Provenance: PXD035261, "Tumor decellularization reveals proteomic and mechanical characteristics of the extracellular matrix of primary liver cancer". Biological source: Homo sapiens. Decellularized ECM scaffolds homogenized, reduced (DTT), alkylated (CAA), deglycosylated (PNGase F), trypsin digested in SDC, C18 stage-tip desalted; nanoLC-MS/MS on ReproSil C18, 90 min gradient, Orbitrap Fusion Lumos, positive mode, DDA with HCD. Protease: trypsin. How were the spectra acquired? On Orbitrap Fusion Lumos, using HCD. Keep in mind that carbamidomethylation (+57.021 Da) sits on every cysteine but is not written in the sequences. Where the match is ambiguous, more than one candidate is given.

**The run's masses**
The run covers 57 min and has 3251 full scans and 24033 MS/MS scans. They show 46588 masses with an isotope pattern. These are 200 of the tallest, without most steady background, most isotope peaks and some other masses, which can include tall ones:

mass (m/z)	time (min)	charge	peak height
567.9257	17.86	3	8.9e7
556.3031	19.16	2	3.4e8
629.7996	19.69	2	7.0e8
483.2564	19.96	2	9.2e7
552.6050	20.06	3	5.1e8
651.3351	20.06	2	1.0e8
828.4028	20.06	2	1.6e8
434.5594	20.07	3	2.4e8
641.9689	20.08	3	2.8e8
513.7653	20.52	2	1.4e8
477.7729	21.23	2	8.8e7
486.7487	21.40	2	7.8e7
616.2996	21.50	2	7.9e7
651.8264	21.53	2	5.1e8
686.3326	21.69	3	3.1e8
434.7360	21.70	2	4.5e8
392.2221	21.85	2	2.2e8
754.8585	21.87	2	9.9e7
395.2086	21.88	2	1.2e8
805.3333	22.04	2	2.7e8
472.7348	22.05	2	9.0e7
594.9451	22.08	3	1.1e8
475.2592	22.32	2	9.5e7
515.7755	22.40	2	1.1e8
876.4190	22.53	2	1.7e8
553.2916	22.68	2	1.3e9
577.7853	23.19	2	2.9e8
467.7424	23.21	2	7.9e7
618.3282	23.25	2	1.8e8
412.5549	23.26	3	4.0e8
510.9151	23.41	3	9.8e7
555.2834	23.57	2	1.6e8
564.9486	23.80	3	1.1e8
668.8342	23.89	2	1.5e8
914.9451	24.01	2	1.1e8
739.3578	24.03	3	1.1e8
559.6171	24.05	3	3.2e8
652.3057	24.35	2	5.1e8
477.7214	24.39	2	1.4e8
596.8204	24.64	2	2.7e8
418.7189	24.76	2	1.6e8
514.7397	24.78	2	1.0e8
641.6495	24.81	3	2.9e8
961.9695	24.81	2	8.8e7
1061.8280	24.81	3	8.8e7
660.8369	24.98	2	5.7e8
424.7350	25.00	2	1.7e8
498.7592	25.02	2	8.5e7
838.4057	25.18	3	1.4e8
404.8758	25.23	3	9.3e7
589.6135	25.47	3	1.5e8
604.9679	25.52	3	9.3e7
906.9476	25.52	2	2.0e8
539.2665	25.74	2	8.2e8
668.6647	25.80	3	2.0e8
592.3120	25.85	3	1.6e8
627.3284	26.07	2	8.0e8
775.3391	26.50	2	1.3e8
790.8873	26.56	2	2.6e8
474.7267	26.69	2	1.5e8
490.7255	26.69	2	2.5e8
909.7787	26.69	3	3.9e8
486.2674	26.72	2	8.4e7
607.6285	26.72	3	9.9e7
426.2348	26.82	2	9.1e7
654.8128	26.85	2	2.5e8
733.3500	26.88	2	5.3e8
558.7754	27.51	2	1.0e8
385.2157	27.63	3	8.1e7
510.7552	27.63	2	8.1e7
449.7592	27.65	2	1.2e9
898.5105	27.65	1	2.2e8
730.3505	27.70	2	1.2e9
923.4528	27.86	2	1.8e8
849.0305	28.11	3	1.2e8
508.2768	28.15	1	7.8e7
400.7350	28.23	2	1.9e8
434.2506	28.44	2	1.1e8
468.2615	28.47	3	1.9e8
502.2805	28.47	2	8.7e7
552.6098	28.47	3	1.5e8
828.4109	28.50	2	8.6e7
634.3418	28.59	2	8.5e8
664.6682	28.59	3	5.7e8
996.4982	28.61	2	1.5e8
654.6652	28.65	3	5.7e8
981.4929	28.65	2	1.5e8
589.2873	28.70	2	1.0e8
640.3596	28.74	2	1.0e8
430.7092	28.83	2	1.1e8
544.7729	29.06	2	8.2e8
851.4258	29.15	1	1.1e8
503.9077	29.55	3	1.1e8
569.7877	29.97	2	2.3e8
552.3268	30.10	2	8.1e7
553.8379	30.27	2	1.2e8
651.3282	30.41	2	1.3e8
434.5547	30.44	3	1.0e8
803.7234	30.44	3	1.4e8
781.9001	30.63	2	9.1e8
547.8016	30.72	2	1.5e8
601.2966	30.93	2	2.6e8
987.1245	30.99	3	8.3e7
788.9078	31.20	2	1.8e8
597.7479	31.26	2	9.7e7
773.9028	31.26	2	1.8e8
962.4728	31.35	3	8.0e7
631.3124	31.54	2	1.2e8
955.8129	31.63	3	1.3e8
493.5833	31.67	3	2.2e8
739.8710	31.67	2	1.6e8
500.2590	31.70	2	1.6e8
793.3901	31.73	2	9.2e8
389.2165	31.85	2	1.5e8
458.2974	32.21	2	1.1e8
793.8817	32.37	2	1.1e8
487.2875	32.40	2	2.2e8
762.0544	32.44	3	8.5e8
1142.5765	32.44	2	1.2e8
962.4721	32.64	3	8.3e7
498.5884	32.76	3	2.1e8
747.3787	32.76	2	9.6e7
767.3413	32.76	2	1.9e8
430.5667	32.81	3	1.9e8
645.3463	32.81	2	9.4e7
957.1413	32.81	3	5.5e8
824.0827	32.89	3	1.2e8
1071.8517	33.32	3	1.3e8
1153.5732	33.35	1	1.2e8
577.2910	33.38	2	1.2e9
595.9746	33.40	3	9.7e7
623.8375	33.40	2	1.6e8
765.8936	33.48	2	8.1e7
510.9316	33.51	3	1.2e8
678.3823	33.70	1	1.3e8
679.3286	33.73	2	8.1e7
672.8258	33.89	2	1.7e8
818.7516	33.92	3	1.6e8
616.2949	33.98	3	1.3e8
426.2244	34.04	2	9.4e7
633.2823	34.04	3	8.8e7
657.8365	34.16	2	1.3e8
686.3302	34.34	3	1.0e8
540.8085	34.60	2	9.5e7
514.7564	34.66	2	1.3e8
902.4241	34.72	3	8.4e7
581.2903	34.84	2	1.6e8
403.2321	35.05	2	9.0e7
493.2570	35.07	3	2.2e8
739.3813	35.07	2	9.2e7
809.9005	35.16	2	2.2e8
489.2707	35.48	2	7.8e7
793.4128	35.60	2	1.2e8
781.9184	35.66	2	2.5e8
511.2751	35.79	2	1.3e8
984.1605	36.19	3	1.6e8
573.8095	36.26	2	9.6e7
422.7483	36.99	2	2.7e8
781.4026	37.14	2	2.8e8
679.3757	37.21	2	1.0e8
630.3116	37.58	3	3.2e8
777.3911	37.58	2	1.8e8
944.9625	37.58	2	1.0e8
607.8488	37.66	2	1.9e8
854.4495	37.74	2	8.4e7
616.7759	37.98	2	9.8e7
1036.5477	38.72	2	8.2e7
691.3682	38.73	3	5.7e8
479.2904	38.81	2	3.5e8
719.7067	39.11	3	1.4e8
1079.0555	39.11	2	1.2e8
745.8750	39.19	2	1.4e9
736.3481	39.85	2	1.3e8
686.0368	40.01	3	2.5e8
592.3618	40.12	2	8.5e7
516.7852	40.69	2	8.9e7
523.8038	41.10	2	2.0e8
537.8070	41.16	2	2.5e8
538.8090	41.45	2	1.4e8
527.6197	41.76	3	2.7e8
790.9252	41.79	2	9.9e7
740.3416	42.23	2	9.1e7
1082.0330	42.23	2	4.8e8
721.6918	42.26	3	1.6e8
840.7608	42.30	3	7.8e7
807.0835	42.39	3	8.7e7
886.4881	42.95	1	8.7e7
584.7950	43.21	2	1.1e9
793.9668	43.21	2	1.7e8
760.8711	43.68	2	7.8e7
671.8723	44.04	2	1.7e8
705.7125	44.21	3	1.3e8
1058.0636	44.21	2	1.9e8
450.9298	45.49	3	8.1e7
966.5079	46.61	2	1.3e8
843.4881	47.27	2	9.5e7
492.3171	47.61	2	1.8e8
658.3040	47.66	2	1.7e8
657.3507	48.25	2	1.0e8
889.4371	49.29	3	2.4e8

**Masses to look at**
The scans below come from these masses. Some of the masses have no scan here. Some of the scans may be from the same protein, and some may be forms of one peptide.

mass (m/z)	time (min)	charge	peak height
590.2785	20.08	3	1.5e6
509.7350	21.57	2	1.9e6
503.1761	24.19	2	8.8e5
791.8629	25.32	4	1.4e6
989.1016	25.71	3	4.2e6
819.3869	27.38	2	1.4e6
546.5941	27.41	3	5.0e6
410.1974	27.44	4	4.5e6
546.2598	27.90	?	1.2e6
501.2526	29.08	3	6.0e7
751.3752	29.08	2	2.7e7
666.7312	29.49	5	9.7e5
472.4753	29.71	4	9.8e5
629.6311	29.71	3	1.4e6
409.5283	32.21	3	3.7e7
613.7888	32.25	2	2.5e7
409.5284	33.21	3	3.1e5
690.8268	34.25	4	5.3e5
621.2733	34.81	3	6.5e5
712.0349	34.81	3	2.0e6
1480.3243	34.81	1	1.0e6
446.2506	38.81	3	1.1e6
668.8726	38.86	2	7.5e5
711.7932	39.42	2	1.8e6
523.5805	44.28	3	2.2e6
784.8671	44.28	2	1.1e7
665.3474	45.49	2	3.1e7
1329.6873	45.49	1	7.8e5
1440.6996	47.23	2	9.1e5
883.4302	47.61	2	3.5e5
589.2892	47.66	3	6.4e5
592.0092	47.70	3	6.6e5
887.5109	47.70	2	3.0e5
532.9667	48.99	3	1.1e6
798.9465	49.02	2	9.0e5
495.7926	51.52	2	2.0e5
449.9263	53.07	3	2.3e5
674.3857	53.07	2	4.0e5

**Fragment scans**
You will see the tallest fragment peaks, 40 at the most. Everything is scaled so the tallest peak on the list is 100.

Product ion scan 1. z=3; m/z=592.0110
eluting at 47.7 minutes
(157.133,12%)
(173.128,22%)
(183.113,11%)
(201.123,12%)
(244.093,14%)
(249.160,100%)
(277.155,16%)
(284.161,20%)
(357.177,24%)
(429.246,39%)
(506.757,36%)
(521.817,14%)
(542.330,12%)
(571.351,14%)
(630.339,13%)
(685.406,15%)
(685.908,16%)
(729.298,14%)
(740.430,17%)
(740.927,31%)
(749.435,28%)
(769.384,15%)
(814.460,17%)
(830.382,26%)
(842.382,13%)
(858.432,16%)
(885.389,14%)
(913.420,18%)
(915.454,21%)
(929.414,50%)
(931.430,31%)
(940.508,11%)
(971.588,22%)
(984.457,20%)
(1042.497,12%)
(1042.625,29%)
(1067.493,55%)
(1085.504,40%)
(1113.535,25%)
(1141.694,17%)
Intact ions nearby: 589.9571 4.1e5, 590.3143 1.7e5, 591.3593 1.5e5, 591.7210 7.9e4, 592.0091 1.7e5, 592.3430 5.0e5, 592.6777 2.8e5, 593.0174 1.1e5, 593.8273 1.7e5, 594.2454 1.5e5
Suggested sequence: YIQDIVASTLKLPANK
How sure: very strong
From: Aldehyde oxidase (AOX1, Q06278)
Ion assignments:
m/z 249.160: a2
m/z 277.155: b2
m/z 357.177: internal-IQD
m/z 429.246: y4
m/z 521.817: y10++
m/z 542.330: y5
m/z 571.351: y11++
m/z 685.406: y13++
m/z 685.908: y13++ 13C
m/z 740.430: y14-H2O++
m/z 740.927: y14-NH3++
m/z 749.435: y14++
m/z 814.460: b15++
m/z 971.588: y9
m/z 1042.625: y10
m/z 1141.694: y11

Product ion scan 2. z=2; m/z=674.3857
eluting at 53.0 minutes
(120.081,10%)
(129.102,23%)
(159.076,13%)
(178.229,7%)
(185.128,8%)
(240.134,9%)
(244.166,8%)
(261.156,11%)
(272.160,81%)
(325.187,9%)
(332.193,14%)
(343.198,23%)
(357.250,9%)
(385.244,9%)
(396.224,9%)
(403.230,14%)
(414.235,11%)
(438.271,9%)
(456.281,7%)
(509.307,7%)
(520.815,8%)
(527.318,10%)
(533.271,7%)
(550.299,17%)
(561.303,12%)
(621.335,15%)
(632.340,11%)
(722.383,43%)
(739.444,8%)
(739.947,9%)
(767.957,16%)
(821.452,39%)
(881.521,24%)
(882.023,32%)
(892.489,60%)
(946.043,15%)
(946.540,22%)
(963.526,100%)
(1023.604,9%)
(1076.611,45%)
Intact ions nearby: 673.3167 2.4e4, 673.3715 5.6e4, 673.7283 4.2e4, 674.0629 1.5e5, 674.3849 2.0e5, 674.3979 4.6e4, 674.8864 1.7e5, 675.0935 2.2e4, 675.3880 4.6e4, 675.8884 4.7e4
Suggested sequence: TGIIAAVTAFAANK
How sure: very strong
From: Aldehyde oxidase (AOX1, Q06278)
Ion assignments:
m/z 120.081: imm F
m/z 129.102: y1-H2O
m/z 159.076: b2
m/z 185.128: internal-IA
m/z 244.166: a3
m/z 261.156: y2
m/z 272.160: b3
m/z 332.193: y3
m/z 343.198: internal-AAVT
m/z 357.250: a4
m/z 385.244: b4
m/z 403.230: y4
m/z 438.271: b5-H2O
m/z 456.281: b5
m/z 509.307: b6-H2O
m/z 527.318: b6
m/z 533.271: y5-NH3
m/z 550.299: y5
m/z 621.335: y6
m/z 722.383: y7
m/z 821.452: y8
m/z 892.489: y9
m/z 963.526: y10
m/z 1076.611: y11

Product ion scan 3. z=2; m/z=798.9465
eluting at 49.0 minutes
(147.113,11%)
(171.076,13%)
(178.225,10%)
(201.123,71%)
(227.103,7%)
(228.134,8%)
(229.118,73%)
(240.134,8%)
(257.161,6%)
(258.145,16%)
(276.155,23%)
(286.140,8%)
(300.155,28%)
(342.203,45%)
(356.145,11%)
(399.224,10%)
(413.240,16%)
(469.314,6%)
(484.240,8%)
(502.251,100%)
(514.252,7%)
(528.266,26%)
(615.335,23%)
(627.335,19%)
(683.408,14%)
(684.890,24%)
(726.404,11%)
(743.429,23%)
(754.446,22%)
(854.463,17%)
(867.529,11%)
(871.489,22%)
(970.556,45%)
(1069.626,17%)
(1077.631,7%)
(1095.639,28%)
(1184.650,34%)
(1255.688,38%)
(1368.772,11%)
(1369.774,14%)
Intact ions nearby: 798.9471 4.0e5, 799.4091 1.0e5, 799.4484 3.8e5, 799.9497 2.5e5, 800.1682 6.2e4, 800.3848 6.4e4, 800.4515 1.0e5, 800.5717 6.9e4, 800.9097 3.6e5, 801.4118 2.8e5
Suggested sequence: DILADVVQKLPEEK
How sure: very strong
From: Aldehyde oxidase (AOX1, Q06278)
Ion assignments:
m/z 147.113: y1
m/z 201.123: a2
m/z 227.103: internal-PE
m/z 228.134: internal-VQ
m/z 229.118: b2
m/z 257.161: internal-QK
m/z 258.145: y2-H2O
m/z 276.155: y2
m/z 286.140: internal-ADV
m/z 300.155: internal-LAD
m/z 342.203: b3
m/z 356.145: internal-PEE
m/z 399.224: internal-LADV
m/z 413.240: b4
m/z 469.314: internal-VQKL
m/z 484.240: y4-H2O
m/z 502.251: y4
m/z 528.266: b5
m/z 615.335: y5
m/z 627.335: b6
m/z 684.890: y12++
m/z 726.404: b7
m/z 743.429: y6
m/z 854.463: b8
m/z 871.489: y7
m/z 970.556: y8
m/z 1069.626: y9
m/z 1077.631: b10-H2O
m/z 1095.639: b10
m/z 1184.650: y10
m/z 1255.688: y11
m/z 1368.772: y12
m/z 1369.774: y12 13C

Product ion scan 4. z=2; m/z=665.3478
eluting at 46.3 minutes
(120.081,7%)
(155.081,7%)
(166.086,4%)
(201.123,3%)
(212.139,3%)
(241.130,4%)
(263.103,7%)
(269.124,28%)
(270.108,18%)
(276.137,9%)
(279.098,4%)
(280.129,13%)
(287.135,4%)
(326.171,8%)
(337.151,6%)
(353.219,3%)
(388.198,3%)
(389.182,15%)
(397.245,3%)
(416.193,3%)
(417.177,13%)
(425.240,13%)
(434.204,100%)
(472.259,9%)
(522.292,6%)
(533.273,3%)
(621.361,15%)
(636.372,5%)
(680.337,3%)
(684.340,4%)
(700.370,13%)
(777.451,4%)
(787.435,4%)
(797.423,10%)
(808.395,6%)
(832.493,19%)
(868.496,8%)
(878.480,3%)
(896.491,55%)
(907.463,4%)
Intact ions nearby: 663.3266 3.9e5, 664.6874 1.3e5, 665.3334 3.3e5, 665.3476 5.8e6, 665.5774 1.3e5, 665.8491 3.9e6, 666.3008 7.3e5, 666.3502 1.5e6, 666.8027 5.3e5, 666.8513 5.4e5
Suggested sequence: M[+15.9949]KPVPDLVPGNF
How sure: strong
From: Fibrinogen alpha chain (FGA, P02671)
Ion assignments:
m/z 120.081: imm F
m/z 155.081: internal-PG
m/z 166.086: y1
m/z 212.139: b2-CH4SO
m/z 263.103: y2-NH3
m/z 269.124: internal-PGN
m/z 276.137: b2
m/z 280.129: y2
m/z 326.171: internal-PDL
m/z 337.151: y3
m/z 416.193: y4-H2O
m/z 417.177: y4-NH3
m/z 425.240: internal-VPDL
m/z 434.204: y4
m/z 472.259: b4
m/z 522.292: internal-PVPDL
m/z 533.273: y5
m/z 621.361: internal-PVPDLV
m/z 684.340: b6
m/z 797.423: b7
m/z 832.493: b8-CH4SO
m/z 868.496: a8
m/z 878.480: b8-H2O
m/z 896.491: b8

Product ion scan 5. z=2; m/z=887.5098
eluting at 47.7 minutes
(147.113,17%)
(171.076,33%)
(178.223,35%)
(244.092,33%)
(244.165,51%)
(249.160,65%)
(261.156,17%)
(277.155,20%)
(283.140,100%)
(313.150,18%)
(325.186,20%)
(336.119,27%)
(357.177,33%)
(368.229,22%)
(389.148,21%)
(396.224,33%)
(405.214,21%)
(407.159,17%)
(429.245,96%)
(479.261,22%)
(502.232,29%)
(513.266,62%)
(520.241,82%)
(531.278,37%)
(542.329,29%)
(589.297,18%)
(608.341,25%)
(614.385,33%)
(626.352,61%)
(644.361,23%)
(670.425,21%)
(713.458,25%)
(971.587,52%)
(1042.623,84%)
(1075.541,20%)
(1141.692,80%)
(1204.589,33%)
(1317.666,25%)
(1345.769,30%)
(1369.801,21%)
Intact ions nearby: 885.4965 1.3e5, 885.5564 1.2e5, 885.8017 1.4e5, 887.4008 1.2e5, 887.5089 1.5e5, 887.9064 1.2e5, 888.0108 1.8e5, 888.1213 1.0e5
The same neutral mass as scan 1, at another charge and at about the same time. Recurring here: that scan's b2, y4, y5, y9, y10 and y11.
Suggested sequence: YIQDIVASTLKLPANK
How sure: very strong
From: Aldehyde oxidase (AOX1, Q06278)
Ion assignments:
m/z 147.113: y1
m/z 244.092: internal-QD
m/z 249.160: a2
m/z 261.156: y2
m/z 277.155: b2
m/z 283.140: internal-PAN
m/z 357.177: internal-IQD
m/z 396.224: internal-LPAN
m/z 405.214: b3
m/z 429.245: y4
m/z 502.232: b4-H2O
m/z 520.241: b4
m/z 542.329: y5
m/z 608.341: b11-NH3++
m/z 670.425: y6
m/z 971.587: y9
m/z 1042.623: y10
m/z 1141.692: y11
m/z 1345.769: b12
m/z 1369.801: y13

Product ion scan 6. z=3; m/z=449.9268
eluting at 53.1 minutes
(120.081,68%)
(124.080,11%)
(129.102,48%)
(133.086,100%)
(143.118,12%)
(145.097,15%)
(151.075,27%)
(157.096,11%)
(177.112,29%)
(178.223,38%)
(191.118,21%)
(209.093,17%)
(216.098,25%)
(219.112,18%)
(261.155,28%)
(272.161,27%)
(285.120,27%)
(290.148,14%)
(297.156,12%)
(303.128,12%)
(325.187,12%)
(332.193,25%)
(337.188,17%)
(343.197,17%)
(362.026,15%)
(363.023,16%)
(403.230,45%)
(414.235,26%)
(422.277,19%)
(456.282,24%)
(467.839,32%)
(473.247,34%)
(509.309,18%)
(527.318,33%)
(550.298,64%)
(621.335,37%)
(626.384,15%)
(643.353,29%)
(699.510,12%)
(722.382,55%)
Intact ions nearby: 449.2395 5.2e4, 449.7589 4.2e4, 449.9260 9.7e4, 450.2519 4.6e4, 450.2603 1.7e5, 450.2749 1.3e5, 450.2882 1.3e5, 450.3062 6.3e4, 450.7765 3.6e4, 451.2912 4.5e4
Same neutral mass as scan 2, in a different charge state and at about the same time. Shared peaks include scan 2's b5, b6, y2, y3, y4, y5, y6 and y7.
Suggested sequence: TGIIAAVTAFAANK
How sure: very strong
From: Aldehyde oxidase (AOX1, Q06278)
Ion assignments:
m/z 120.081: imm F
m/z 129.102: y1-H2O
m/z 261.155: y2
m/z 272.161: b3
m/z 290.148: internal-AFA
m/z 332.193: y3
m/z 343.197: internal-AAVT
m/z 403.230: y4
m/z 456.282: b5
m/z 509.309: b6-H2O
m/z 527.318: b6
m/z 550.298: y5
m/z 621.335: y6
m/z 626.384: b7
m/z 722.382: y7

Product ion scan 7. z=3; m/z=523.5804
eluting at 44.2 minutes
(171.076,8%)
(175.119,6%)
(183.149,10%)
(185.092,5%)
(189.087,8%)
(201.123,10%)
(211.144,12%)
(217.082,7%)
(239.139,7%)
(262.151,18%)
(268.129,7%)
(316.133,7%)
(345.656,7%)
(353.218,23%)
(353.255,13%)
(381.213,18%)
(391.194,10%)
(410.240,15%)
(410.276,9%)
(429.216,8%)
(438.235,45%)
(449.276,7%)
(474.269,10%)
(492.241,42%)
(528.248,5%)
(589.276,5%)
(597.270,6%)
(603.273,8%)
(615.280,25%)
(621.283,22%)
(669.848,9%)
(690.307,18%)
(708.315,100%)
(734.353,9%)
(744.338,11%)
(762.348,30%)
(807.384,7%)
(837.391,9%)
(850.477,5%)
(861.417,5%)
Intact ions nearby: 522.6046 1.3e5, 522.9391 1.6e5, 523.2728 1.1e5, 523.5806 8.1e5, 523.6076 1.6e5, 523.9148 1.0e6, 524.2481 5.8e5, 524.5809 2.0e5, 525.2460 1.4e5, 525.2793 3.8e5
Suggested sequence: SPMLGEFVSETESR
How sure: very strong
From: Fibrinogen alpha chain (FGA, P02671)
Ion assignments:
m/z 175.119: y1
m/z 185.092: b2
m/z 189.087: internal-SE-CO
m/z 217.082: internal-SE
m/z 262.151: y2
m/z 316.133: b3
m/z 345.656: y6-H2O++
m/z 391.194: y3
m/z 429.216: b4
m/z 492.241: y4
m/z 528.248: internal-PMLGE
m/z 597.270: b6-H2O
m/z 603.273: y5-H2O
m/z 615.280: b6
m/z 621.283: y5
m/z 690.307: y6-H2O
m/z 708.315: y6
m/z 734.353: a7
m/z 744.338: b7-H2O
m/z 762.348: b7
m/z 807.384: y7
m/z 861.417: b8

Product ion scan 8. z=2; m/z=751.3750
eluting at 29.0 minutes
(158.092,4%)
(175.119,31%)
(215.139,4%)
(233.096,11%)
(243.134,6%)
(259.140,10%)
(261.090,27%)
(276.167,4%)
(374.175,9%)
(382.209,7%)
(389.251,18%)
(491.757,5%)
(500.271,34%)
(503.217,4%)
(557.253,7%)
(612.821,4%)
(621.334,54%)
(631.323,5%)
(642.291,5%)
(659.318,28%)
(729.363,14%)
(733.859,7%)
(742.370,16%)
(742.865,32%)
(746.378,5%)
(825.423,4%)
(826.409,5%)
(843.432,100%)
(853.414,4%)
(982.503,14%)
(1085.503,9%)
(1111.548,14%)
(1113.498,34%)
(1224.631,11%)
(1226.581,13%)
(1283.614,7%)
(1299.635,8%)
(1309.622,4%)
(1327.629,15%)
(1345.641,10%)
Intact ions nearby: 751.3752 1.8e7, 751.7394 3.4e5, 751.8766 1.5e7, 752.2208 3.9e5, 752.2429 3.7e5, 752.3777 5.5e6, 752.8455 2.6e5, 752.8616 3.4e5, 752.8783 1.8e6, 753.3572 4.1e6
Suggested sequence: MELERPGGNEITR
How sure: very strong
From: Fibrinogen alpha chain (FGA, P02671)
Ion assignments:
m/z 158.092: y1-NH3
m/z 175.119: y1
m/z 215.139: internal-IT
m/z 233.096: a2
m/z 243.134: internal-EL
m/z 259.140: y2-NH3
m/z 261.090: b2
m/z 276.167: y2
m/z 374.175: b3
m/z 389.251: y3
m/z 491.757: y9-NH3++
m/z 500.271: y9++
m/z 503.217: b4
m/z 557.253: b10++
m/z 612.821: y11-NH3++
m/z 621.334: y11++
m/z 631.323: a5
m/z 642.291: b5-NH3
m/z 659.318: b5
m/z 742.370: p-H2O++
m/z 742.865: p-NH3++
m/z 746.378: y7
m/z 825.423: y8-H2O
m/z 826.409: y8-NH3
m/z 843.432: y8
m/z 982.503: y9-NH3
m/z 1085.503: a10
m/z 1111.548: y10-NH3
m/z 1113.498: b10
m/z 1224.631: y11-NH3
m/z 1226.581: b11
m/z 1299.635: a12
m/z 1309.622: b12-H2O
m/z 1327.629: b12

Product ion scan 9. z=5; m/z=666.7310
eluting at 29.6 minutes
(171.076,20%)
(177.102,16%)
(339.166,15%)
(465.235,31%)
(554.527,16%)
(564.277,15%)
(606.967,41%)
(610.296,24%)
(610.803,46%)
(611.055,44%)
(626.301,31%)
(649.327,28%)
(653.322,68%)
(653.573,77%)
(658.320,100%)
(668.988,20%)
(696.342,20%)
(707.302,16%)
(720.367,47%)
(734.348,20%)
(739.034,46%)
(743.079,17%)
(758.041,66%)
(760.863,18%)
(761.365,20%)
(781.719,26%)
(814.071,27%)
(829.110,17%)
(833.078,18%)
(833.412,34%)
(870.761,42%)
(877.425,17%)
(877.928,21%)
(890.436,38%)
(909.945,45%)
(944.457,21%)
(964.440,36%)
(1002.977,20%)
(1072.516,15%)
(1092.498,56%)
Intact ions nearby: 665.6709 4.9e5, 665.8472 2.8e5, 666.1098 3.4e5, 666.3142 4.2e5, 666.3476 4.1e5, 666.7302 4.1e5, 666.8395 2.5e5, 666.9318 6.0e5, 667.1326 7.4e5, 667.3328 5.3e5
Suggested sequence: VGPP[+15.9949]GPAGAP[+15.9949]GPAGPLGEP[+15.9949]GKEGPP[+15.9949]GLRGDP[+15.9949]GSHGR
How sure: very weak
From: Collagen alpha-2(V) chain (COL5A2, P05997), if the peptide is right
Ion assignments:
m/z 171.076: internal-P[+15.9949]G
m/z 339.166: internal-P[+15.9949]GPA
m/z 606.967: y18+++
m/z 610.296: y12-H2O++
m/z 626.301: y6
m/z 649.327: b8
m/z 668.988: y20+++
m/z 696.342: y14++
m/z 720.367: b9
m/z 739.034: y22+++
m/z 758.041: y23+++
m/z 760.863: y15++
m/z 761.365: y15++ 13C
m/z 781.719: y24+++
m/z 814.071: y25+++
m/z 833.078: y26+++
m/z 833.412: b10
m/z 870.761: y27+++
m/z 890.436: b11
m/z 909.945: y18++
m/z 1002.977: y20++

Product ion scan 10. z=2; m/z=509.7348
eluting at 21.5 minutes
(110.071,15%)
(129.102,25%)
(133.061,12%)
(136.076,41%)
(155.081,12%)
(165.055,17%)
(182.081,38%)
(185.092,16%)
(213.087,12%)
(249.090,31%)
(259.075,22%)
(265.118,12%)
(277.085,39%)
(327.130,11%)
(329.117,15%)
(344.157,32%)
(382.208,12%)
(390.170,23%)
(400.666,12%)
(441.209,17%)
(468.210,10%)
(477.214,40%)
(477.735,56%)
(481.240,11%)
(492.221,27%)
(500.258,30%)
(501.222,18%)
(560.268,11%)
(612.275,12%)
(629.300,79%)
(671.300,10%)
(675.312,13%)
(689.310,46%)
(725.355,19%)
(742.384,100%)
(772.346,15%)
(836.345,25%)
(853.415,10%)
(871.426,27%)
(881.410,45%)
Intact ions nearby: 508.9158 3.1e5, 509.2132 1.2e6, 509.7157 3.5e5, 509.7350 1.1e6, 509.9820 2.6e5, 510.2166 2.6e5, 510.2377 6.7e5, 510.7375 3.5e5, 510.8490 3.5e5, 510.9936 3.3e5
Suggested sequence: M[+15.9949]ELERPGGN
How sure: very strong
From: Fibrinogen alpha chain (FGA, P02671)
Ion assignments:
m/z 133.061: y1
m/z 155.081: internal-PG
m/z 213.087: b2-CH4SO
m/z 249.090: a2
m/z 259.075: b2-H2O
m/z 277.085: b2
m/z 327.130: y4-NH3
m/z 344.157: y4
m/z 390.170: b3
m/z 477.735: p-CH4SO++
m/z 500.258: y5
m/z 501.222: p-NH3++
m/z 612.275: y6-NH3
m/z 629.300: y6
m/z 675.312: b5
m/z 725.355: y7-NH3
m/z 742.384: y7
m/z 853.415: y8-H2O
m/z 871.426: y8

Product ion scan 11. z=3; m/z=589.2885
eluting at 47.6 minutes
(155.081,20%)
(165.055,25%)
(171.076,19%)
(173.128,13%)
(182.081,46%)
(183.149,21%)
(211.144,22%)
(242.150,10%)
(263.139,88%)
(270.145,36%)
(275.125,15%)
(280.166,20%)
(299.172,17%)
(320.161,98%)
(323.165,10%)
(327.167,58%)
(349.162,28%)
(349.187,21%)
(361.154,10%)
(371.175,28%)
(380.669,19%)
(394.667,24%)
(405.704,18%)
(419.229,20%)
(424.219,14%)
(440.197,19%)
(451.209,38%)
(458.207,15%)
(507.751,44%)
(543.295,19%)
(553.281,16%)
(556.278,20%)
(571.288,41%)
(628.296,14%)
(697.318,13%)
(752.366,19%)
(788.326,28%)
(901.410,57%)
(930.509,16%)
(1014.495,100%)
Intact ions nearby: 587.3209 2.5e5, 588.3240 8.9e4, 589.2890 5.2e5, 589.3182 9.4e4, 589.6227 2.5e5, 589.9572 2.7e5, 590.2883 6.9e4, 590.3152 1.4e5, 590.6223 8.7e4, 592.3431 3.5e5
Suggested sequence: HHPANACLIPICSLY
How sure: very strong
From: Aldehyde oxidase (AOX1, Q06278)
Ion assignments:
m/z 182.081: y1
m/z 275.125: b2
m/z 361.154: internal-ICS
m/z 371.175: internal-PIC
m/z 394.667: b7++
m/z 451.209: b8++
m/z 458.207: internal-PICS
m/z 507.751: b9++
m/z 556.278: b10++
m/z 571.288: internal-PICSL
m/z 628.296: b6
m/z 752.366: y6
m/z 788.326: b7
m/z 901.410: b8
m/z 1014.495: b9

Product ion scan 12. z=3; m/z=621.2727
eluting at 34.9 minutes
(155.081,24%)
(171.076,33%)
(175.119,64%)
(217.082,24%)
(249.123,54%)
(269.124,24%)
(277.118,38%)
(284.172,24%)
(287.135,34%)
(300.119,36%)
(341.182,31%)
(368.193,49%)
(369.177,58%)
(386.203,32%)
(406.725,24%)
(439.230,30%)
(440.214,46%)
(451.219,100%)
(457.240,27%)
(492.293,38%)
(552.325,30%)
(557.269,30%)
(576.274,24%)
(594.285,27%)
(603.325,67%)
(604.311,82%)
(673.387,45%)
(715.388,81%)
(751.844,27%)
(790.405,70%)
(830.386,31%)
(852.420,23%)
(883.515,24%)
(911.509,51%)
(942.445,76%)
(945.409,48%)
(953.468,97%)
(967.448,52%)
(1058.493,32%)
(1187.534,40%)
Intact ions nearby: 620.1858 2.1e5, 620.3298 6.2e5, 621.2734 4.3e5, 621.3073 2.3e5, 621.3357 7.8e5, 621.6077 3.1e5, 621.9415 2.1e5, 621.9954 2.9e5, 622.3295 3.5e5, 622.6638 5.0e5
Suggested sequence: GAACSEVEIDCLTGDHK
How sure: strong
From: Aldehyde oxidase (AOX1, Q06278)
Ion assignments:
m/z 284.172: y2
m/z 557.269: y5
m/z 751.844: y13++
m/z 830.386: y7
m/z 945.409: y8
m/z 1058.493: y9
m/z 1187.534: y10

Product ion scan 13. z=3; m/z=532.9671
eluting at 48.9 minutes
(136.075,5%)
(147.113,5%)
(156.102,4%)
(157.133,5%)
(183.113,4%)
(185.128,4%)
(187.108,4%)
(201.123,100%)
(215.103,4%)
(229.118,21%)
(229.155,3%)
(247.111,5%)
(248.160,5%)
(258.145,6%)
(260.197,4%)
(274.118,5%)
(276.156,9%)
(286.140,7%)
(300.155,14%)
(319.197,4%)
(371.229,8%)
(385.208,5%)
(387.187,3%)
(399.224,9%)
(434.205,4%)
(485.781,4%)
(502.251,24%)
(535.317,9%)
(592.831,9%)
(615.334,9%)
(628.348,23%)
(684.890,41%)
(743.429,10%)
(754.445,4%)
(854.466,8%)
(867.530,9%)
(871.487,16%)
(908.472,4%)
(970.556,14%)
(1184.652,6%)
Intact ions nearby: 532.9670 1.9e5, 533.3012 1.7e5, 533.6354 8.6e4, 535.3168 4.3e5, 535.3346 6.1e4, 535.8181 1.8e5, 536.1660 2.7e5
The same neutral mass as scan 3, at another charge and at about the same time. Recurring here: scan 3's y2, y4, y5, y6, y7, y8, y10 and y12++.
Suggested sequence: DILADVVQKLPEEK
How sure: very strong
From: Aldehyde oxidase (AOX1, Q06278)
Ion assignments:
m/z 147.113: y1
m/z 157.133: internal-LA-CO
m/z 185.128: internal-LA
m/z 187.108: internal-DV-CO
m/z 201.123: a2
m/z 215.103: internal-DV
m/z 229.118: b2
m/z 258.145: y2-H2O
m/z 276.156: y2
m/z 286.140: internal-ADV
m/z 300.155: internal-LAD
m/z 385.208: internal-ADVV
m/z 387.187: y3-H2O
m/z 399.224: internal-LADV
m/z 485.781: y8++
m/z 502.251: y4
m/z 535.317: y9++
m/z 592.831: y10++
m/z 615.334: y5
m/z 628.348: y11++
m/z 684.890: y12++
m/z 743.429: y6
m/z 854.466: b8
m/z 871.487: y7
m/z 970.556: y8
m/z 1184.652: y10

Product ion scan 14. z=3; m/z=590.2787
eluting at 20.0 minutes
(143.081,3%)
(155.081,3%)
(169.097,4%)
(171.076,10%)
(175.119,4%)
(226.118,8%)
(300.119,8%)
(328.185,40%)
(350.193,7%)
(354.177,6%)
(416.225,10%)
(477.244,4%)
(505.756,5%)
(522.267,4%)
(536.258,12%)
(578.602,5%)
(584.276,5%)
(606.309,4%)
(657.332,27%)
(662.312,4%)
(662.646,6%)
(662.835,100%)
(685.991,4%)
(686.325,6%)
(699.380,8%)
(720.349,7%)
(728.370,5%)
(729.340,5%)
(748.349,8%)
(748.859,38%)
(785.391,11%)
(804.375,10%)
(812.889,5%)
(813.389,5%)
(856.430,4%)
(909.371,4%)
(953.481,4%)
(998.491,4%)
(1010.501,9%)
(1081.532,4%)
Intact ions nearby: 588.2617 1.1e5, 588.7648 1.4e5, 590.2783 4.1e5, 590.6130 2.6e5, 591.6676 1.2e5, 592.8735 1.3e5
Suggested sequence: GSQGDP[+15.9949]GRP[+15.9949]GEP[+15.9949]GLP[+15.9949]GAR
How sure: moderate
From: Collagen alpha-2(V) chain (COL5A2, P05997), if the peptide is right
Ion assignments:
m/z 143.081: internal-P[+15.9949]G-CO
m/z 171.076: internal-P[+15.9949]G
m/z 175.119: y1
m/z 300.119: internal-P[+15.9949]GE
m/z 350.193: y7++
m/z 416.225: y4
m/z 584.276: p-H2O+++
m/z 606.309: y12++
m/z 662.835: y13++
m/z 699.380: y7
m/z 720.349: y14++
m/z 748.859: y15++
m/z 804.375: y16-NH3++
m/z 812.889: y16++
m/z 813.389: y16++ 13C
m/z 998.491: y10

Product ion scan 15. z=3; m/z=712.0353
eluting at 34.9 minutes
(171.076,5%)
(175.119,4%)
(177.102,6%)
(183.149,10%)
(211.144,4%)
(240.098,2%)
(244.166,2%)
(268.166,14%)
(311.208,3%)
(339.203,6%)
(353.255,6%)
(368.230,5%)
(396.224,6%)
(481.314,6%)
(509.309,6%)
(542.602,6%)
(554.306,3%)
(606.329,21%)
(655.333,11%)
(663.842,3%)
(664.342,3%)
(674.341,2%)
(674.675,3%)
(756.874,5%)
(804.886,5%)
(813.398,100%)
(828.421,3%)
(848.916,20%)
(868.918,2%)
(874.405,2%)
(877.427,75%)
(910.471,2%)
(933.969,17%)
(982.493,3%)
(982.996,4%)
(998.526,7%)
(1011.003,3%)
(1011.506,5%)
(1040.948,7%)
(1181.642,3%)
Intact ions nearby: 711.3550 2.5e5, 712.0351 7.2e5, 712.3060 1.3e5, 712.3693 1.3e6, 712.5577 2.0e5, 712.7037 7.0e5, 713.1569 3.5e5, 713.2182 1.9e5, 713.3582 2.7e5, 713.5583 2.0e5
Suggested sequence: LGPLGAP[+15.9949]GEDGRP[+15.9949]GP[+15.9949]P[+15.9949]GSIGIR
How sure: moderate
From: Collagen alpha-2(V) chain (COL5A2, P05997), if the peptide is right
Ion assignments:
m/z 171.076: internal-P[+15.9949]G
m/z 175.119: y1
m/z 183.149: internal-PL-CO
m/z 211.144: internal-PL
m/z 268.166: b3
m/z 339.203: internal-PLGA
m/z 481.314: a6
m/z 509.309: b6
m/z 606.329: y12++
m/z 655.333: y13-NH3++
m/z 663.842: y13++
m/z 664.342: y13++ 13C
m/z 674.341: y21+++
m/z 674.675: y21+++ 13C
m/z 756.874: y15++
m/z 804.886: y16-NH3++
m/z 813.398: y16++
m/z 848.916: y17++
m/z 868.918: y18-NH3++
m/z 877.427: y18++
m/z 933.969: y19++
m/z 982.493: y20++
m/z 982.996: y20++ 13C
m/z 998.526: y10
m/z 1011.003: y21++
m/z 1011.506: y21++ 13C

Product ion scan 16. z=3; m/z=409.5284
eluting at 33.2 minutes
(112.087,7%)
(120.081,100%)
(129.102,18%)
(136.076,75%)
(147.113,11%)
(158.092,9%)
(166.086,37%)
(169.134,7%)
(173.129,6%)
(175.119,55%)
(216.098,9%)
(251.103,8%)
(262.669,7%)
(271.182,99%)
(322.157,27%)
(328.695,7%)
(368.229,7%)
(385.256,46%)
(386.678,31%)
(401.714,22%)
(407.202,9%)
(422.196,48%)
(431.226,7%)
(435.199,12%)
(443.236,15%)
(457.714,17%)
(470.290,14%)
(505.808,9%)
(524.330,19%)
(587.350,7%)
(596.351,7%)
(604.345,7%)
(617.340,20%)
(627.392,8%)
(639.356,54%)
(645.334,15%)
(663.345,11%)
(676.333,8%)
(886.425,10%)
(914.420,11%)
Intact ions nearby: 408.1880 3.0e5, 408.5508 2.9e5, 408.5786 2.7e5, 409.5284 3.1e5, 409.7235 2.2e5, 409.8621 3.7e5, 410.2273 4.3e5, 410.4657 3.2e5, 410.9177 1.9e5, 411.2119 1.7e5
Suggested sequence: HRHPDEAAFF
How sure: very strong
From: Fibrinogen alpha chain (FGA, P02671)
Ion assignments:
m/z 112.087: imm R-NH3
m/z 120.081: imm F
m/z 166.086: y1
m/z 322.157: b5++
m/z 386.678: b6++
m/z 422.196: b7++
m/z 431.226: b3
m/z 457.714: b8++
m/z 886.425: a8
m/z 914.420: b8

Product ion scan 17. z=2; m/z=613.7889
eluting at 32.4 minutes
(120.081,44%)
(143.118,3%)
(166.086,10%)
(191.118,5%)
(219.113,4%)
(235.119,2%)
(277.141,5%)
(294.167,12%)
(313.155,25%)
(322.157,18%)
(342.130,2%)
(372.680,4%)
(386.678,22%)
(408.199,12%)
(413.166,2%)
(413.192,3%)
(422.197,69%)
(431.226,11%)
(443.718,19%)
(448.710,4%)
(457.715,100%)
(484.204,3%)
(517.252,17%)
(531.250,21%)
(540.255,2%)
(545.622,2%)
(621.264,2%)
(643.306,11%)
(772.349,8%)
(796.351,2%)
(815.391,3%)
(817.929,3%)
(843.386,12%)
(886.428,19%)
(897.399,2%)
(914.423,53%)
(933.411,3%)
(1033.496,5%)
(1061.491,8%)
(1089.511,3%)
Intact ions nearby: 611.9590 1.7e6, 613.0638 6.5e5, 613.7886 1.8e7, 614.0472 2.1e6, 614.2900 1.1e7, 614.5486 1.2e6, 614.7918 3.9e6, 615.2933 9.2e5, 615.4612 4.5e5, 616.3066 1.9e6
Same neutral mass as scan 16, at another charge. Shared peaks include that scan's b3, b5++, b6++, b7++, b8, b8++ and y1.
Suggested sequence: HRHPDEAAFF
How sure: very strong
From: Fibrinogen alpha chain (FGA, P02671)
Ion assignments:
m/z 120.081: imm F
m/z 166.086: y1
m/z 191.118: internal-AF-CO
m/z 219.113: internal-AF
m/z 235.119: internal-HP
m/z 277.141: b2-NH3
m/z 294.167: b2
m/z 313.155: y2
m/z 322.157: b5++
m/z 342.130: internal-PDE
m/z 386.678: b6++
m/z 413.166: internal-PDEA
m/z 413.192: b7-H2O++
m/z 422.197: b7++
m/z 431.226: b3
m/z 448.710: b8-H2O++
m/z 457.715: b8++
m/z 484.204: internal-PDEAA
m/z 531.250: b9++
m/z 643.306: b5
m/z 772.349: b6
m/z 796.351: y7
m/z 815.391: a7
m/z 843.386: b7
m/z 886.428: a8
m/z 897.399: b8-NH3
m/z 914.423: b8
m/z 933.411: y8
m/z 1033.496: a9
m/z 1061.491: b9
m/z 1089.511: y9

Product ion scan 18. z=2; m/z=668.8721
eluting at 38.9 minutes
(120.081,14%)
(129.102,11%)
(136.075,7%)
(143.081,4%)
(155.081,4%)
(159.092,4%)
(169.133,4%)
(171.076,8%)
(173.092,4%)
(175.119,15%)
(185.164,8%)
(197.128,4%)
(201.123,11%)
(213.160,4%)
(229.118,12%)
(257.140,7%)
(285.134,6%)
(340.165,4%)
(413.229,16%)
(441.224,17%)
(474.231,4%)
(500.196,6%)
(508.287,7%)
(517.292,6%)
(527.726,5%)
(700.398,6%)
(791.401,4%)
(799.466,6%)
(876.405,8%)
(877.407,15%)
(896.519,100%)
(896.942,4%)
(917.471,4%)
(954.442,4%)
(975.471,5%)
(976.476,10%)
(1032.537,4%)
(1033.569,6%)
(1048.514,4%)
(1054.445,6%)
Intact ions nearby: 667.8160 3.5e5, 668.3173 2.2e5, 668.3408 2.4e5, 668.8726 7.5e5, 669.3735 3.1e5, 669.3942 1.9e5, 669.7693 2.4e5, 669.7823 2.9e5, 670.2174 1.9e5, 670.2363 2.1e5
Suggested sequence: GVFHPVIISPDR
How sure: very strong
From: Aldehyde oxidase (AOX1, Q06278)
Ion assignments:
m/z 120.081: imm F
m/z 129.102: a2
m/z 169.133: internal-PV-CO
m/z 175.119: y1
m/z 185.164: internal-VI-CO
m/z 197.128: internal-PV
m/z 201.123: internal-IS
m/z 213.160: internal-VI
m/z 257.140: internal-FH-CO
m/z 285.134: internal-FH
m/z 413.229: a4
m/z 441.224: b4
m/z 474.231: y4
m/z 508.287: y9-H2O++
m/z 517.292: y9++
m/z 700.398: y6
m/z 799.466: y7
m/z 896.519: y8
m/z 1033.569: y9

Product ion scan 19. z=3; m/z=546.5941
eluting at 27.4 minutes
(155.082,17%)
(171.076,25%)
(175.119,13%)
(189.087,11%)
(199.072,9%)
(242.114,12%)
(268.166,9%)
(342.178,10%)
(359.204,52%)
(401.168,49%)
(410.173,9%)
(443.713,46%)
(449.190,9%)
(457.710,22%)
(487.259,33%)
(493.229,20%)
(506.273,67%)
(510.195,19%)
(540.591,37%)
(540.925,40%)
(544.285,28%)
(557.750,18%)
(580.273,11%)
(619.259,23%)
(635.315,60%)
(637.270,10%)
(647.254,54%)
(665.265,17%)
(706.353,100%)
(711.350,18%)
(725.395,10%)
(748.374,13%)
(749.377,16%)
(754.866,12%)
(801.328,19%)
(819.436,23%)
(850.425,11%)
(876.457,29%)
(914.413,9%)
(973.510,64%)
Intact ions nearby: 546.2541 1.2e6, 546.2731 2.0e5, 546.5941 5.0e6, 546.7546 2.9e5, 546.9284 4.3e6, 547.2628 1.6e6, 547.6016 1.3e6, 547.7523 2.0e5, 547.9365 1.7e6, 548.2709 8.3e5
Suggested sequence: ESSSHHPGIAEFPSR
How sure: very strong
From: Fibrinogen alpha chain (FGA, P02671)
Ion assignments:
m/z 155.082: internal-PG
m/z 175.119: y1
m/z 189.087: a2
m/z 199.072: b2-H2O
m/z 268.166: internal-PGI
m/z 342.178: y3-NH3
m/z 359.204: y3
m/z 401.168: b8-H2O++
m/z 410.173: b8++
m/z 449.190: internal-SSHH
m/z 457.710: b9-H2O++
m/z 487.259: y9++
m/z 493.229: b10-H2O++
m/z 506.273: y4
m/z 510.195: b5-H2O
m/z 540.591: p-H2O+++
m/z 540.925: p-H2O+++ 13C
m/z 557.750: b11-H2O++
m/z 635.315: y5
m/z 637.270: a6
m/z 647.254: b6-H2O
m/z 665.265: b6
m/z 706.353: y6
m/z 711.350: y13++
m/z 754.866: y14++
m/z 801.328: b8-H2O
m/z 819.436: y7
m/z 876.457: y8
m/z 914.413: b9-H2O
m/z 973.510: y9

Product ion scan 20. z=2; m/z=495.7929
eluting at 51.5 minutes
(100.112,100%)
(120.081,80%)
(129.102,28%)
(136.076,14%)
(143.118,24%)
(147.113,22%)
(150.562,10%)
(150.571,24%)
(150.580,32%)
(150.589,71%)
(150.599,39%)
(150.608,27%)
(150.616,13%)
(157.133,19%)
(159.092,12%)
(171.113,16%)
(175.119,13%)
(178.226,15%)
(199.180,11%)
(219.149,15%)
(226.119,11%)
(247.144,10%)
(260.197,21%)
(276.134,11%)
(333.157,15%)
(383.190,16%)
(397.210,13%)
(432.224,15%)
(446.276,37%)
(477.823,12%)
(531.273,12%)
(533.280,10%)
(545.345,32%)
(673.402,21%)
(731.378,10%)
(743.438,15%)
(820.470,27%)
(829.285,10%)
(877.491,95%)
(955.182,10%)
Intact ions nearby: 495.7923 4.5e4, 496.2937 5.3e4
Suggested sequence: LGFQVWLK
How sure: very strong
From: Transgelin (TAGLN, Q01995)
Ion assignments:
m/z 120.081: imm F
m/z 129.102: y1-H2O
m/z 143.118: a2
m/z 147.113: y1
m/z 159.092: imm W
m/z 171.113: b2
m/z 260.197: y2
m/z 276.134: internal-FQ
m/z 333.157: internal-GFQ
m/z 432.224: internal-GFQV
m/z 446.276: y3
m/z 545.345: y4
m/z 673.402: y5
m/z 820.470: y6
m/z 877.491: y7

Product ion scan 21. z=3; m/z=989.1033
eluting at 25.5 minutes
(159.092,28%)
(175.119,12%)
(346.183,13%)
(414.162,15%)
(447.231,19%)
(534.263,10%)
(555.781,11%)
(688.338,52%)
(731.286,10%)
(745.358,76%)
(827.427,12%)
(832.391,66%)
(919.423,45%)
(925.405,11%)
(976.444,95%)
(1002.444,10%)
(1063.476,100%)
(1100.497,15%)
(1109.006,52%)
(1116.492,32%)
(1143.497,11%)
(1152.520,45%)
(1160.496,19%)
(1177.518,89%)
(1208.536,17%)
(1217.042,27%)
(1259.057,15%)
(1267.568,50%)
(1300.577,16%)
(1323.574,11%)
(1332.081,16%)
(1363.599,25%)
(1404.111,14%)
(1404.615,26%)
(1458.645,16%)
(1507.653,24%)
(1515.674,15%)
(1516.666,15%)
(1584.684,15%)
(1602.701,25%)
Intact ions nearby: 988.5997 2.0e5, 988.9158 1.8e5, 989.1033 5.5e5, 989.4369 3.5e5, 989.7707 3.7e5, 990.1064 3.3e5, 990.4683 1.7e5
Suggested sequence: GTGSETESPRNPSSAGSWNSGSSGPGSTGNR
How sure: very strong
From: Fibrinogen alpha chain (FGA, P02671)
Ion assignments:
m/z 159.092: imm W
m/z 175.119: y1
m/z 346.183: y3
m/z 414.162: b5-H2O
m/z 447.231: y4
m/z 534.263: y5
m/z 688.338: y7
m/z 731.286: b8-H2O
m/z 745.358: y8
m/z 832.391: y9
m/z 919.423: y10
m/z 925.405: y20++
m/z 976.444: y11
m/z 1002.444: b10
m/z 1063.476: y12
m/z 1100.497: y23-NH3++
m/z 1109.006: y23++
m/z 1116.492: b11
m/z 1152.520: y24++
m/z 1160.496: y13-NH3
m/z 1177.518: y13
m/z 1208.536: y25-NH3++
m/z 1217.042: y25++
m/z 1259.057: y26-NH3++
m/z 1267.568: y26++
m/z 1300.577: b13
m/z 1323.574: y27-NH3++
m/z 1332.081: y27++
m/z 1363.599: y14
m/z 1404.111: y29++
m/z 1404.615: y29++ 13C
m/z 1458.645: b15
m/z 1507.653: y16
m/z 1515.674: b16
m/z 1516.666: b16 13C
m/z 1584.684: b17-H2O
m/z 1602.701: b17

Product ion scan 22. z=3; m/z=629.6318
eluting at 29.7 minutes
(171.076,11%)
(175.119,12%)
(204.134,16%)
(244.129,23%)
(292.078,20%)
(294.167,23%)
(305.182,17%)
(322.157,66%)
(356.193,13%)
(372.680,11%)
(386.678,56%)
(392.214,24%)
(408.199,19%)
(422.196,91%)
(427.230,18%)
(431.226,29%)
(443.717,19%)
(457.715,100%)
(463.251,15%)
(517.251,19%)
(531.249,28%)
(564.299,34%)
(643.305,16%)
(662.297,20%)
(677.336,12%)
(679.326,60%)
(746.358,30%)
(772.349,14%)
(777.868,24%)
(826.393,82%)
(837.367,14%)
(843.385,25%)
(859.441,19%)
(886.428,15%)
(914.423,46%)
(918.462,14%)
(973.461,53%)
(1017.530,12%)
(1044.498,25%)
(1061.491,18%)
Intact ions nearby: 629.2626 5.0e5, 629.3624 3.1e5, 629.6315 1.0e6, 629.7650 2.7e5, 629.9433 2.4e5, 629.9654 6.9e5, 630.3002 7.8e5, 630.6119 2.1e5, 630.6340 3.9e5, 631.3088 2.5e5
Relative to scan 16, the neutral mass is about 660.31 Da heavier. The peaks in common include that scan's b3, b5++, b6++, b7++, b8 and b8++. Moved by the same mass: scan 16's y1 to 826.393 (y8 here).
Suggested sequence: HRHPDEAAFFDTASTGK
How sure: very strong
From: Fibrinogen alpha chain (FGA, P02671)
Ion assignments:
m/z 204.134: y2
m/z 294.167: b2
m/z 305.182: y3
m/z 322.157: b5++
m/z 386.678: b6++
m/z 392.214: y4
m/z 422.196: b7++
m/z 431.226: b3
m/z 457.715: b8++
m/z 463.251: y5
m/z 531.249: b9++
m/z 564.299: y6
m/z 643.305: b5
m/z 662.297: b11++
m/z 679.326: y7
m/z 772.349: b6
m/z 826.393: y8
m/z 843.385: b7
m/z 886.428: a8
m/z 914.423: b8
m/z 973.461: y9
m/z 1044.498: y10
m/z 1061.491: b9

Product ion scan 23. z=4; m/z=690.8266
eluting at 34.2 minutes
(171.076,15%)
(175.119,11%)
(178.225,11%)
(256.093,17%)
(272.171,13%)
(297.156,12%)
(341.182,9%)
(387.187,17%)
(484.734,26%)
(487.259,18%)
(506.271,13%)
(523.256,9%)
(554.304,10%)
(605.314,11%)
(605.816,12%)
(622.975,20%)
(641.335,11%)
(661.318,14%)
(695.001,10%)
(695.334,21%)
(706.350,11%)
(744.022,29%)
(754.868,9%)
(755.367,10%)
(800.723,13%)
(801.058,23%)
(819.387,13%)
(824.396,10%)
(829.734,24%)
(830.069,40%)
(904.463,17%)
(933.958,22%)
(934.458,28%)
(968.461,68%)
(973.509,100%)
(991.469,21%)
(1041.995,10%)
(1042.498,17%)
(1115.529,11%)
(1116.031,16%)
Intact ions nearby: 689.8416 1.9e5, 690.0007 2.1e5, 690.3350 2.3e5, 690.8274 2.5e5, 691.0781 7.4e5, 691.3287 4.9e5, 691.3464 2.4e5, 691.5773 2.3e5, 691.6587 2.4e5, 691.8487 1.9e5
Compared with scan 19, this peptide measures about 1122.52 Da heavier. The peaks in common include that scan's y1, y4, y6, y9, y9++ and y14++.
Suggested sequence: GSESGIFTN[+0.9840]TKESSSHHPGIAEFPSR
How sure: strong
From: Fibrinogen alpha chain (FGA, P02671)
Ion assignments:
m/z 175.119: y1
m/z 256.093: b3-H2O
m/z 387.187: internal-ESGI
m/z 487.259: y9++
m/z 506.271: y4
m/z 622.975: y17+++
m/z 661.318: y18+++
m/z 695.001: y19+++
m/z 695.334: y19+++ 13C
m/z 706.350: y6
m/z 744.022: y20+++
m/z 754.868: y14++
m/z 755.367: y14++ 13C
m/z 800.723: y22+++
m/z 801.058: y22+++ 13C
m/z 819.387: y15++
m/z 829.734: y23+++
m/z 830.069: y23+++ 13C
m/z 933.958: y17++
m/z 934.458: y17++ 13C
m/z 973.509: y9
m/z 991.469: y18++
m/z 1041.995: y19++
m/z 1042.498: y19++ 13C
m/z 1115.529: y20++
m/z 1116.031: y20++ 13C

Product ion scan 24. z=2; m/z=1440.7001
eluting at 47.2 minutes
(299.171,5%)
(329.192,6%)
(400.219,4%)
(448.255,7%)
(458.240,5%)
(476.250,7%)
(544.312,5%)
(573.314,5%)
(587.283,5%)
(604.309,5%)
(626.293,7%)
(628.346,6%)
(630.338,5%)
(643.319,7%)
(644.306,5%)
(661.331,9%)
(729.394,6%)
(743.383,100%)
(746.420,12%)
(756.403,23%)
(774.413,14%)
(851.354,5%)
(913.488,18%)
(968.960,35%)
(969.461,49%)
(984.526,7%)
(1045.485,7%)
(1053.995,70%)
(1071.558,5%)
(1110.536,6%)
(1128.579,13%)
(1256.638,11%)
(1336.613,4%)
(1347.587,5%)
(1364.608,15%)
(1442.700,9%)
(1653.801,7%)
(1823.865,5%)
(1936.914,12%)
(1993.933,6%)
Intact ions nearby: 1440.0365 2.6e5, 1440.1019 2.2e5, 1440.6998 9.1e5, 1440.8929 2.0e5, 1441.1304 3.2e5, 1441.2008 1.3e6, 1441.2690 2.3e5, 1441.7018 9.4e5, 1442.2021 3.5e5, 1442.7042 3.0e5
Suggested sequence: GFTGLQGLP[+15.9949]GP[+15.9949]P[+15.9949]GPNGEQGSAGIP[+15.9949]GPFGPR
How sure: moderate
From: Collagen alpha-2(V) chain (COL5A2, P05997), if the peptide is right
Ion assignments:
m/z 299.171: internal-GLQ
m/z 329.192: y3
m/z 400.219: internal-TGLQ
m/z 448.255: a5
m/z 458.240: b5-H2O
m/z 476.250: b5
m/z 573.314: y5
m/z 587.283: b6-NH3
m/z 604.309: b6
m/z 630.338: y6
m/z 643.319: b7-H2O
m/z 644.306: b7-NH3
m/z 661.331: b7
m/z 743.383: y7
m/z 746.420: a8
m/z 756.403: b8-H2O
m/z 774.413: b8
m/z 913.488: y9
m/z 968.960: y20++
m/z 969.461: y20++ 13C
m/z 984.526: y10
m/z 1045.485: y22-NH3++
m/z 1053.995: y22++
m/z 1071.558: y11
m/z 1110.536: y23++
m/z 1128.579: y12
m/z 1256.638: y13
m/z 1442.700: y15
m/z 1653.801: y17
m/z 1823.865: y19
m/z 1936.914: y20
m/z 1993.933: y21

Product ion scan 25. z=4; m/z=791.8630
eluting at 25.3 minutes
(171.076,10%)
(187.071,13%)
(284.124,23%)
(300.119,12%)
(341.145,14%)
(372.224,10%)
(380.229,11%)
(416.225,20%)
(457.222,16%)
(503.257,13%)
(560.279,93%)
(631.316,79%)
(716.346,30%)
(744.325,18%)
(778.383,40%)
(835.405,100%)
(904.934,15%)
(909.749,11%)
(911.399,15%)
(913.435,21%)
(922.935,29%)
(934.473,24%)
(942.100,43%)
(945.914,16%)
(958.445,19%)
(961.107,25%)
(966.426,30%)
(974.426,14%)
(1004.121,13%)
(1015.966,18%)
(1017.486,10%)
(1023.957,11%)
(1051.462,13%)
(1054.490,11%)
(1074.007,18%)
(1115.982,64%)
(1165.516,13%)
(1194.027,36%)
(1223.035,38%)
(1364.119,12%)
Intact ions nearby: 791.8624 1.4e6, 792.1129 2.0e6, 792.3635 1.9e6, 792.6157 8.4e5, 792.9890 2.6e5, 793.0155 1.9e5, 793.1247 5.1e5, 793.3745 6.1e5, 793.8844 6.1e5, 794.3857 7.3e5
Suggested sequence: GPEGPPGKP[+15.9949]GEDGEP[+15.9949]GRNGNP[+15.9949]GEVGFAGSP[+15.9949]GAR
How sure: moderate
From: Collagen alpha-2(V) chain (COL5A2, P05997), if the peptide is right
Ion assignments:
m/z 171.076: internal-P[+15.9949]G
m/z 187.071: internal-EG
m/z 284.124: b3
m/z 300.119: internal-P[+15.9949]GE
m/z 341.145: b4
m/z 380.229: internal-PPGK
m/z 416.225: y4
m/z 503.257: y5
m/z 560.279: y6
m/z 631.316: y7
m/z 744.325: b23+++
m/z 778.383: y8
m/z 835.405: y9
m/z 909.749: y28+++
m/z 922.935: y19++
m/z 934.473: y10
m/z 942.100: y29+++
m/z 961.107: y30+++
m/z 966.426: b20++
m/z 1004.121: y31+++
m/z 1015.966: y21++
m/z 1051.462: b22++
m/z 1115.982: b23++
m/z 1165.516: b24++
m/z 1194.027: b25++
m/z 1223.035: y25++
m/z 1364.119: y28++

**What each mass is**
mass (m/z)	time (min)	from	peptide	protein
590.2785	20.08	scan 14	GSQGDP[+15.9949]GRP[+15.9949]GEP[+15.9949]GLP[+15.9949]GAR (uncertain)	COL5A2, if the peptide is right
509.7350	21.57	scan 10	M[+15.9949]ELERPGGN	FGA
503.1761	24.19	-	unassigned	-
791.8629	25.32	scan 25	GPEGPPGKP[+15.9949]GEDGEP[+15.9949]GRNGNP[+15.9949]GEVGFAGSP[+15.9949]GAR (uncertain)	COL5A2, if the peptide is right
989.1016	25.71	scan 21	GTGSETESPRNPSSAGSWNSGSSGPGSTGNR	FGA
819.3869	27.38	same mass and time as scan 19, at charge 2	ESSSHHPGIAEFPSR	FGA
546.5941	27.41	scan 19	ESSSHHPGIAEFPSR	FGA
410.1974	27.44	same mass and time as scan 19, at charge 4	ESSSHHPGIAEFPSR	FGA
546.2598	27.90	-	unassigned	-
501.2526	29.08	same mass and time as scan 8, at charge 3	MELERPGGNEITR	FGA
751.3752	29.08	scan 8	MELERPGGNEITR	FGA
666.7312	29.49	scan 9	VGPP[+15.9949]GPAGAP[+15.9949]GPAGPLGEP[+15.9949]GKEGPP[+15.9949]GLRGDP[+15.9949]GSHGR (only a guess)	COL5A2, if the peptide is right
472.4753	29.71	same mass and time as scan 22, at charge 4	HRHPDEAAFFDTASTGK	FGA
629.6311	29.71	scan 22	HRHPDEAAFFDTASTGK	FGA
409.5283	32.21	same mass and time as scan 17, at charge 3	HRHPDEAAFF	FGA
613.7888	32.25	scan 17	HRHPDEAAFF	FGA
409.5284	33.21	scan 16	HRHPDEAAFF	FGA
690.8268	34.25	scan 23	GSESGIFTN[+0.9840]TKESSSHHPGIAEFPSR	FGA
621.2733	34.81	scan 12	GAACSEVEIDCLTGDHK	AOX1
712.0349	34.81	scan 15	LGPLGAP[+15.9949]GEDGRP[+15.9949]GP[+15.9949]P[+15.9949]GSIGIR (uncertain)	COL5A2, if the peptide is right
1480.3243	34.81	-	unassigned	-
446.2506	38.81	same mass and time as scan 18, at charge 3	GVFHPVIISPDR	AOX1
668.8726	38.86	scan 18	GVFHPVIISPDR	AOX1
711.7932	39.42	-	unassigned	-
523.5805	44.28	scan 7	SPMLGEFVSETESR	FGA
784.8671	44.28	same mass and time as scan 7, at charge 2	SPMLGEFVSETESR	FGA
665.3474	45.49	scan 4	M[+15.9949]KPVPDLVPGNF	FGA
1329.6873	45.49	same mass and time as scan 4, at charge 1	M[+15.9949]KPVPDLVPGNF	FGA
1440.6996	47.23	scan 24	GFTGLQGLP[+15.9949]GP[+15.9949]P[+15.9949]GPNGEQGSAGIP[+15.9949]GPFGPR (uncertain)	COL5A2, if the peptide is right
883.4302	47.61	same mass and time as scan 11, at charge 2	HHPANACLIPICSLY	AOX1
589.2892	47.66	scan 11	HHPANACLIPICSLY	AOX1
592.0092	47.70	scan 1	YIQDIVASTLKLPANK	AOX1
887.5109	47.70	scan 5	YIQDIVASTLKLPANK	AOX1
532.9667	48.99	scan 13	DILADVVQKLPEEK	AOX1
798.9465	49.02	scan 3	DILADVVQKLPEEK	AOX1
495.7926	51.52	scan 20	LGFQVWLK	TAGLN
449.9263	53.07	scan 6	TGIIAAVTAFAANK	AOX1
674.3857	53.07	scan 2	TGIIAAVTAFAANK	AOX1

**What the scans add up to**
- Scans 1, 2, 3, 5, 6, 11, 12, 13 and 18: 6 peptides of Aldehyde oxidase (AOX1, Q06278). These scans cover residues 68-82, 279-290, 317-330, 780-795, 814-827 and 1165-1181 of its 1338 residues.
- Scans 4, 7, 8, 10, 16, 17, 19, 21, 22 and 23: 9 peptides of Fibrinogen alpha chain (FGA, P02671). These scans cover residues 226-237, 259-271, 278-308, 511-527 and 534-573 of its 866 residues.